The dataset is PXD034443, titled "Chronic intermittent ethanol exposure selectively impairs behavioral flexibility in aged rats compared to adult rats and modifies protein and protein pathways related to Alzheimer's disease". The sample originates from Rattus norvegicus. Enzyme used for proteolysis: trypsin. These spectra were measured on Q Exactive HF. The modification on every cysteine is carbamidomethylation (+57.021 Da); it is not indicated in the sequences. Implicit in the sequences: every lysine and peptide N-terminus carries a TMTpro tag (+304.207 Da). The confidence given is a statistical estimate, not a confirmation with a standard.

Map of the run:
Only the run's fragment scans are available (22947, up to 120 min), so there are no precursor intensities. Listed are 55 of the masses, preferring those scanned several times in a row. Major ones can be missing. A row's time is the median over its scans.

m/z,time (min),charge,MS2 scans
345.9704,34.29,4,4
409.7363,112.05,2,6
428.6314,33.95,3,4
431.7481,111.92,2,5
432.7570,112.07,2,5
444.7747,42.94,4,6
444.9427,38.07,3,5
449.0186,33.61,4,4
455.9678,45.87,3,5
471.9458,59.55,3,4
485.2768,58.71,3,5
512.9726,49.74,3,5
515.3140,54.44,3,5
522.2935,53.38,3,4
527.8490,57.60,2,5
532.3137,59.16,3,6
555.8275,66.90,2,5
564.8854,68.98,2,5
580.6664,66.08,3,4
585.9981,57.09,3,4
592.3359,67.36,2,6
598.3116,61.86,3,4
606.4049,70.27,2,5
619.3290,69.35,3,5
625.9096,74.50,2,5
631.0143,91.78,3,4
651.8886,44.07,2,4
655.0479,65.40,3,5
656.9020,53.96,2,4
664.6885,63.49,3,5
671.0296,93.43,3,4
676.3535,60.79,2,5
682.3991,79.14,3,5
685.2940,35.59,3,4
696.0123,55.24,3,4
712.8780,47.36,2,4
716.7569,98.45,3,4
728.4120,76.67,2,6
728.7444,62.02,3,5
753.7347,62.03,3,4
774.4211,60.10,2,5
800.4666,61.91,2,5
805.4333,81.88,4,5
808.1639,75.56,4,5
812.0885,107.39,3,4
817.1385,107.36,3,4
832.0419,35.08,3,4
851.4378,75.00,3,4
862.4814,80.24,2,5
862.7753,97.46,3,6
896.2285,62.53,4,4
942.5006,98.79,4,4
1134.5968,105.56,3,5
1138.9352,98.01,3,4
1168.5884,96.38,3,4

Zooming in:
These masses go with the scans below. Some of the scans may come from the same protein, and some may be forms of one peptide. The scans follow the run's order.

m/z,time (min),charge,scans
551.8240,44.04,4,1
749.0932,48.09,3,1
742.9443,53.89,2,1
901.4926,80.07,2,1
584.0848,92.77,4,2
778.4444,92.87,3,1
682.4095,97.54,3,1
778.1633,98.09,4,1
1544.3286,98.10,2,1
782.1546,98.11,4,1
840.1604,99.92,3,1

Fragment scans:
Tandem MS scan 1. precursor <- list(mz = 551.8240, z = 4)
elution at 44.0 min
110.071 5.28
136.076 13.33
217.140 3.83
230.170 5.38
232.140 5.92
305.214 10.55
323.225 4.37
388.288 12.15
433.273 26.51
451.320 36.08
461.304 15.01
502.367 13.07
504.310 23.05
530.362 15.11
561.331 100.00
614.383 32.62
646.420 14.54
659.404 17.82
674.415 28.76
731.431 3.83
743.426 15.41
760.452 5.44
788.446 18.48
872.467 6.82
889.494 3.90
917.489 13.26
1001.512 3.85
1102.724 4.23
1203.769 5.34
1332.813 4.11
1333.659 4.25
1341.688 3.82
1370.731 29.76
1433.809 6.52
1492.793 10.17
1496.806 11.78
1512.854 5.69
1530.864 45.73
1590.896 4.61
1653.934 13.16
Ion assignments:
- 451.320: y1+
- 614.383: y2+
- 743.426: y3+
- 872.467: y4+
- 1001.512: y5+
- 1433.809: y6+
- 1530.864: y7+
- 433.273: b1+
- 504.310: b2+
- 561.331: b3+
- 674.415: b4+
- 1203.769: b6+
- 1332.813: b7+
- 731.431: b8++
- 1590.896: b9+
- 1512.854: y7-H2O+
- 646.420: a4+
- 502.367: int. PK-CO
- 530.362: int. PK
- 659.404: int. PKE
- 788.446: int. PKEE
- 917.489: int. PKEEE
- 136.076: imm(Y)
- 305.214: cleaved tag
Peptide: QAGIPKEEEYK (very strong, 99%)
Protein: Trafficking protein particle complex subunit 1 (Trappc1, Q2KMM2)

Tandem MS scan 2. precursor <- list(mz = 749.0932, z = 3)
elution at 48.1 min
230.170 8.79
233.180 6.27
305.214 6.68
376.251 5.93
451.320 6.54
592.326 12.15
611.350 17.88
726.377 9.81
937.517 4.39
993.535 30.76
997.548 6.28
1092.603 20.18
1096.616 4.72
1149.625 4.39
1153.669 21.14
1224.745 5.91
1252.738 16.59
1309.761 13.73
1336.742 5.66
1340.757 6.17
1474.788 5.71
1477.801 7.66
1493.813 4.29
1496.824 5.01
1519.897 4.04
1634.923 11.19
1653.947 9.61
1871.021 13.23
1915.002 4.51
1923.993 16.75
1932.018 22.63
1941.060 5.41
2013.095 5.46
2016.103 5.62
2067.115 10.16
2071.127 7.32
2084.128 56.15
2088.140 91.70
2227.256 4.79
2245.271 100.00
Ion assignments:
- 451.320: y1+
- 611.350: y2+
- 726.377: y3+
- 993.535: y6+
- 1092.603: y7+
- 1653.947: y9+
- 376.251: b1+
- 592.326: b3+
- 1153.669: b5+
- 1252.738: b6+
- 1309.761: b7+
- 1519.897: b9+
- 1634.923: b10+
- 1224.745: a6+
- 2245.271: precursor+
- 305.214: cleaved tag
Peptide: ATDKEVGPLDCK (very strong, 99%)
Protein: Zinc finger ZZ-type and EF-hand domain containing 1 (Zzef1, D3ZG78)

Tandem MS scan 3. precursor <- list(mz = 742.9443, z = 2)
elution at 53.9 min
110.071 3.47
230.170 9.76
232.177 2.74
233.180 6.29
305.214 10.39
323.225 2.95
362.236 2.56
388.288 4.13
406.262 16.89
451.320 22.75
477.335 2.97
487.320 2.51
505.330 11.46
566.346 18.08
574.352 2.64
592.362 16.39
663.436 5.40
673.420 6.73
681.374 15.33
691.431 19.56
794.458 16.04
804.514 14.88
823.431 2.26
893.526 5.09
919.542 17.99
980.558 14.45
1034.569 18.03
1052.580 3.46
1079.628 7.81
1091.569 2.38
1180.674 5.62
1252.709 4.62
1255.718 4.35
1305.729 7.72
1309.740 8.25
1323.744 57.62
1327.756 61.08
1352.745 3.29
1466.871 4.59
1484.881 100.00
Ion assignments:
- 451.320: y1+
- 566.346: y2+
- 681.374: y3+
- 794.458: y4+
- 893.526: y5+
- 980.558: y6+
- 1079.628: y7+
- 406.262: b1+
- 505.330: b2+
- 592.362: b3+
- 691.431: b4+
- 804.514: b5+
- 919.542: b6+
- 1034.569: b7+
- 487.320: b2-H2O+
- 574.352: b3-H2O+
- 673.420: b4-H2O+
- 477.335: a2+
- 663.436: a4+
- 1484.881: precursor+
- 305.214: cleaved tag
Peptide: TVSVIDDK (very strong, 99%)
Protein: V-type proton ATPase subunit (Atp6v0d1, Q5M7T6)

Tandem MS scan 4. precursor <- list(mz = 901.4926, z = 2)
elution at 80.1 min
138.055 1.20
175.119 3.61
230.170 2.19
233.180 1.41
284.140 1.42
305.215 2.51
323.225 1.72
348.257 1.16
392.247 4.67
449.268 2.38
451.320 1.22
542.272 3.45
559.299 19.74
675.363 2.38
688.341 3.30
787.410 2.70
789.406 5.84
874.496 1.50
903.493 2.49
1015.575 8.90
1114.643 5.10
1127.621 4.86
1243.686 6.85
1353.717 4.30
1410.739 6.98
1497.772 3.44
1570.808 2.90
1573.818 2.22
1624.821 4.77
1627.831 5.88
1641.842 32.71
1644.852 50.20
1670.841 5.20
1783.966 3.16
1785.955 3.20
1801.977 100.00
Ion assignments:
- 175.119: y1+
- 559.299: y4+
- 688.341: y5+
- 787.410: y6+
- 1127.621: y9+
- 1353.717: y11+
- 1410.739: y12+
- 392.247: b1+
- 449.268: b2+
- 675.363: b4+
- 789.406: b5+
- 1015.575: b7+
- 1114.643: b8+
- 1243.686: b9+
- 542.272: y4-NH3+
- 1801.977: precursor+
- 305.215: cleaved tag
Peptide: SGPENLLVEPWTR (very strong, 99%)
Protein: Zinc finger ZZ-type and EF-hand domain containing 1 (Zzef1, D3ZG78)

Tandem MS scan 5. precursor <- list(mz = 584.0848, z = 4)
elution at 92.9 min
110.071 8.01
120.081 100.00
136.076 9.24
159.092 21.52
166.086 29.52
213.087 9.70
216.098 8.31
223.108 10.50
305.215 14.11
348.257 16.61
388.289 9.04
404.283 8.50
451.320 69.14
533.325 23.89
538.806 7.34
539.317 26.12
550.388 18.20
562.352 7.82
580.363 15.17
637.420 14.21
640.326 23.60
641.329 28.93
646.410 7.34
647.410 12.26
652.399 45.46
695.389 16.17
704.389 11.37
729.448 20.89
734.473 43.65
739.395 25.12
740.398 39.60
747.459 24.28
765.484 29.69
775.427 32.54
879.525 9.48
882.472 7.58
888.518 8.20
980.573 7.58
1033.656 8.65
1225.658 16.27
Ion assignments:
- 451.320: y1+
- 550.388: y2+
- 637.420: y3+
- 734.473: y4+
- 539.317: b2+
- 652.399: b3+
- 765.484: b4+
- 879.525: b5+
- 980.573: b6+
- 1225.658: b8+
- 216.098: int. NT
- 120.081: imm(F)
- 305.215: cleaved tag
Peptide: SFLLNTNMVFQPSVK (very strong, 99%)
Protein: FHF complex subunit HOOK-interacting protein 1B (Fhip1b, Q66H54)

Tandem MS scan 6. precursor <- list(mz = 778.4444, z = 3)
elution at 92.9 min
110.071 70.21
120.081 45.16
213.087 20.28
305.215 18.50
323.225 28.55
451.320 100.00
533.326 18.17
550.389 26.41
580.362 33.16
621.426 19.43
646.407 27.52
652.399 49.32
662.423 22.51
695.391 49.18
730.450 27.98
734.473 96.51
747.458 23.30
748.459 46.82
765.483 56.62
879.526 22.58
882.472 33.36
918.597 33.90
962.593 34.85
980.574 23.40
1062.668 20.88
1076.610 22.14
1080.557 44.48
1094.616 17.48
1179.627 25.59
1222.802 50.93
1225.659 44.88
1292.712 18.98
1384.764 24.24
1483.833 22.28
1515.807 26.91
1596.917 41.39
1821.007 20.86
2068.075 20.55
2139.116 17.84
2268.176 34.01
Same neutral mass as scan 5, in a different charge state and at about the same time. Recurring here: scan 5's b3+, b4+, b5+, b6+, b8+, y1+, y2+ and y4+.
Ion assignments:
- 451.320: y1+
- 550.389: y2+
- 734.473: y4+
- 652.399: b3+
- 765.483: b4+
- 879.526: b5+
- 980.574: b6+
- 1094.616: b7+
- 1225.659: b8+
- 1076.610: b7-H2O+
- 120.081: imm(F)
- 305.215: cleaved tag
Peptide: SFLLNTNMVFQPSVK (very strong, 99%)
Protein: FHF complex subunit HOOK-interacting protein 1B (Fhip1b, Q66H54)

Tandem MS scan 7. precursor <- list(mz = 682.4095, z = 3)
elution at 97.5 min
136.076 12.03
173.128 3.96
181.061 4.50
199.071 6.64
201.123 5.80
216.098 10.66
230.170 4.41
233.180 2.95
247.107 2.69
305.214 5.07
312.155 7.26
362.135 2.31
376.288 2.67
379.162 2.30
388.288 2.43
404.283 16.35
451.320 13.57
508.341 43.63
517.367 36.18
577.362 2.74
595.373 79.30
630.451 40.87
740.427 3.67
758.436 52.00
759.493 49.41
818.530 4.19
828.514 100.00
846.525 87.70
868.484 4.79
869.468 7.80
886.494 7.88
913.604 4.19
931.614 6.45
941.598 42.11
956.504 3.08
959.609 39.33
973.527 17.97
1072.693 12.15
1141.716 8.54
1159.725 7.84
Ion assignments:
- 451.320: y1+
- 508.341: y2+
- 595.373: y3+
- 758.436: y4+
- 886.494: y5+
- 973.527: y6+
- 404.283: b1+
- 517.367: b2+
- 630.451: b3+
- 759.493: b4+
- 846.525: b5+
- 959.609: b6+
- 1072.693: b7+
- 1159.725: b8+
- 577.362: y3-H2O+
- 740.427: y4-H2O+
- 868.484: y5-H2O+
- 869.468: y5-NH3+
- 956.504: y6-NH3+
- 828.514: b5-H2O+
- 941.598: b6-H2O+
- 1141.716: b8-H2O+
- 376.288: a1+
- 818.530: a5+
- 931.614: a6+
- 173.128: int. SL-CO
- 201.123: int. SL
- 216.098: int. SQ
- 379.162: int. SQY
- 136.076: imm(Y)
- 305.214: cleaved tag
Peptide: VILESLLSQYSGK (very strong, 99%)
Protein: Zinc finger ZZ-type and EF-hand domain containing 1 (Zzef1, D3ZG78)

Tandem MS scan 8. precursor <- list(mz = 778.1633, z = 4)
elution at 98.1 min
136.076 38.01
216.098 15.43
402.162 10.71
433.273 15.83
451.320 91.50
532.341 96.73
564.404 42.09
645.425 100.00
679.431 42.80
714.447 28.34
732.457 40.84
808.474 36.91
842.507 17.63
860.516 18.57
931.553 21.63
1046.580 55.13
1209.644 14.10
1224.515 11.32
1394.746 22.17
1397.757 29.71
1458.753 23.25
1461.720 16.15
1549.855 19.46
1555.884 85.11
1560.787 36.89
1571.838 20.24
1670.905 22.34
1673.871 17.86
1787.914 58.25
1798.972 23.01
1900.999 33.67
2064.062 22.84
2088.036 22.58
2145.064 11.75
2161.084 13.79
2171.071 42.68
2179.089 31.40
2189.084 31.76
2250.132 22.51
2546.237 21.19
Ion assignments:
- 451.320: y1+
- 564.404: y2+
- 679.431: y3+
- 808.474: y4+
- 1461.720: y9+
- 1560.787: y10+
- 1673.871: y11+
- 1787.914: y12+
- 1900.999: y13+
- 2064.062: y14+
- 2179.089: y15+
- 2250.132: y16+
- 433.273: b2+
- 532.341: b3+
- 645.425: b4+
- 732.457: b5+
- 860.516: b6+
- 931.553: b7+
- 1046.580: b8+
- 1209.644: b9+
- 1549.855: b12+
- 2088.036: b16+
- 2189.084: b17+
- 2546.237: b20+
- 2161.084: y15-H2O+
- 714.447: b5-H2O+
- 842.507: b6-H2O+
- 2171.071: b17-H2O+
- 216.098: int. SQ
- 402.162: int. SQAD
- 136.076: imm(Y)
Peptide: AGVLSQADYLNLVQCETLEDLK + a sodium ion in place of a proton (+21.982 Da) (site open) (strong, 90%)
Protein: V-type proton ATPase subunit (Atp6v0d1, Q5M7T6)

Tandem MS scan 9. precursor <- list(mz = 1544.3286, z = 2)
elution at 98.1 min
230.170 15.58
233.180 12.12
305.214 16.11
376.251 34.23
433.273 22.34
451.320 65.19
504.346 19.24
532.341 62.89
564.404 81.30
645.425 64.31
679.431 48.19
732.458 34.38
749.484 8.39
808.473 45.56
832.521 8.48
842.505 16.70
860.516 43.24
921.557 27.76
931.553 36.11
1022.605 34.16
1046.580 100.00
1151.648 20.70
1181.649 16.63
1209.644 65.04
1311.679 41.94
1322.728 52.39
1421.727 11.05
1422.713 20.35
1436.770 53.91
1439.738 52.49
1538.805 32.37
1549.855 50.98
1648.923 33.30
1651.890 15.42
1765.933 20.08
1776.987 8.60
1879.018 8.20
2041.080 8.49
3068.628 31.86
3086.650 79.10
Against scan 8, the neutral mass is about 21.98 Da lighter. Recurring here: that scan's b7+, b8+, b9+, b12+, y1+, y2+, y3+ and y4+. Moved by the same mass: scan 8's y9+ to 1439.738, y10+ to 1538.805, y11+ to 1651.890, y12+ to 1765.933, y13+ to 1879.018.
Ion assignments:
- 451.320: y1+
- 564.404: y2+
- 679.431: y3+
- 808.473: y4+
- 921.557: y5+
- 1022.605: y6+
- 1151.648: y7+
- 1311.679: y8+
- 1439.738: y9+
- 1538.805: y10+
- 1651.890: y11+
- 1765.933: y12+
- 1879.018: y13+
- 376.251: b1+
- 433.273: b2+
- 532.341: b3+
- 645.425: b4+
- 732.458: b5+
- 860.516: b6+
- 931.553: b7+
- 1046.580: b8+
- 1209.644: b9+
- 1322.728: b10+
- 1436.770: b11+
- 1549.855: b12+
- 1648.923: b13+
- 1776.987: b14+
- 1421.727: y9-H2O+
- 1422.713: y9-NH3+
- 842.505: b6-H2O+
- 504.346: a3+
- 832.521: a6+
- 1181.649: a9+
- 305.214: cleaved tag
Peptide: AGVLSQADYLNLVQCETLEDLK (very strong, 99%)
Protein: V-type proton ATPase subunit (Atp6v0d1, Q5M7T6)

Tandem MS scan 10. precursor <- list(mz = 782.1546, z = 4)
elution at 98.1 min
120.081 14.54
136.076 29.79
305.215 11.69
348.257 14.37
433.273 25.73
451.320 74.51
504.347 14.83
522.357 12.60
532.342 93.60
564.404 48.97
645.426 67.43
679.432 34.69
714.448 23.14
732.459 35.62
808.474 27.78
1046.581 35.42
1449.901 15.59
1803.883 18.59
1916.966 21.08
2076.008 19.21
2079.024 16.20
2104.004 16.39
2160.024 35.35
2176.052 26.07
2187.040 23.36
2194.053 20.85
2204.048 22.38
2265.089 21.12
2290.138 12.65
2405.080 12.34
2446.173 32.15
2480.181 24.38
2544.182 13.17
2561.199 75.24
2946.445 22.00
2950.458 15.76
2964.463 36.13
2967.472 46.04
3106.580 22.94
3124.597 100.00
Relative to scan 9, this peptide measures about 37.95 Da heavier. The peaks in common include that scan's b3+, b4+, b5+, b8+, y1+, y2+, y3+ and y4+. Shifted by that mass: scan 9's y12+ to 1803.883, y13+ to 1916.966.
Ion assignments:
- 451.320: y1+
- 564.404: y2+
- 679.432: y3+
- 808.474: y4+
- 1803.883: y12+
- 1916.966: y13+
- 433.273: b2+
- 532.342: b3+
- 645.426: b4+
- 732.459: b5+
- 1046.581: b8+
- 2104.004: b16+
- 714.448: b5-H2O+
- 2187.040: b17-H2O+
- 2544.182: b20-H2O+
- 348.257: a1+
- 504.347: a3+
- 2076.008: a16+
- 136.076: imm(Y)
- 305.215: cleaved tag
Peptide: AGVLSQADYLNLVQCETLEDLK + a calcium ion in place of two protons (+37.947 Da) (site open) (strong, 90%)
Protein: V-type proton ATPase subunit (Atp6v0d1, Q5M7T6)

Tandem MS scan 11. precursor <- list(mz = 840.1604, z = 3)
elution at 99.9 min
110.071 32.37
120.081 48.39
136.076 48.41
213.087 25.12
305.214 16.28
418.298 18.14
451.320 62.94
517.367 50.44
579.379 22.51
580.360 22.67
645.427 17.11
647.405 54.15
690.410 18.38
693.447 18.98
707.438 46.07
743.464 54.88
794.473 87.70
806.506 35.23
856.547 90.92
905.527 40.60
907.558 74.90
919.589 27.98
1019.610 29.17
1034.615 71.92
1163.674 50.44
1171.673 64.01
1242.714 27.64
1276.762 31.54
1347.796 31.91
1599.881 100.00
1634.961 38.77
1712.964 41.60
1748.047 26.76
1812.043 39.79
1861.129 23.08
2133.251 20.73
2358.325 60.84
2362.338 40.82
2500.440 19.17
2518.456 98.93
Ion assignments:
- 451.320: y1+
- 579.379: y2+
- 707.438: y3+
- 806.506: y4+
- 919.589: y5+
- 1034.615: y6+
- 1171.673: y7+
- 1242.714: y8+
- 647.405: b3+
- 794.473: b4+
- 907.558: b5+
- 1163.674: b7+
- 1276.762: b8+
- 1347.796: b9+
- 1599.881: b11+
- 1712.964: b12+
- 1812.043: b13+
- 690.410: y3-NH3+
- 2518.456: precursor+
- 110.071: imm(H)
- 120.081: imm(F)
- 305.214: cleaved tag
Peptide: TLQFIQQLAHDLVQQK (very strong, 98%)
Protein: Zinc finger ZZ-type and EF-hand domain containing 1 (Zzef1, D3ZG78)
Probably co-isolated: LVPEIYFAEMDPDLEK (3+, m/z 839.79): b2+ 517.367, y2+ 580.360, y3+ 693.447, b4+ 743.464, b5+ 856.547, y5+ 905.527, b6+ 1019.610

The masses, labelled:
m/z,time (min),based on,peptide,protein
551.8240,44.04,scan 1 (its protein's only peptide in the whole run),QAGIPKEEEYK,Trappc1 (rests on one peptide)
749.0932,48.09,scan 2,ATDKEVGPLDCK,Zzef1
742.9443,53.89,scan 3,TVSVIDDK,Atp6v0d1
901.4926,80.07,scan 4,SGPENLLVEPWTR,Zzef1
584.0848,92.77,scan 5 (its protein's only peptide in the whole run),SFLLNTNMVFQPSVK,Fhip1b (rests on one peptide)
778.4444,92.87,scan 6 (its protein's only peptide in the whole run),SFLLNTNMVFQPSVK,Fhip1b (rests on one peptide)
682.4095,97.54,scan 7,VILESLLSQYSGK,Zzef1
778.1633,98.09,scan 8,AGVLSQADYLNLVQCETLEDLK + a sodium ion in place of a proton (+21.982 Da) (site open),Atp6v0d1
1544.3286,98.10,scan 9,AGVLSQADYLNLVQCETLEDLK,Atp6v0d1
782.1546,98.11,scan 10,AGVLSQADYLNLVQCETLEDLK with a calcium ion in place of two protons (+37.947 Da); the site is not settled,Atp6v0d1
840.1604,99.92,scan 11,TLQFIQQLAHDLVQQK,Zzef1

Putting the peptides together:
- Scans 2, 4, 7 and 11: 4 peptides of Zinc finger ZZ-type and EF-hand domain containing 1 (Zzef1, D3ZG78). These scans cover residues 544-556, 735-750, 1007-1019 and 2013-2024 of its 2965 residues.
- Scans 3, 8, 9 and 10: 2 peptides of V-type proton ATPase subunit (Atp6v0d1, Q5M7T6). These scans cover residues 25-46 and 66-73 of its 351 residues.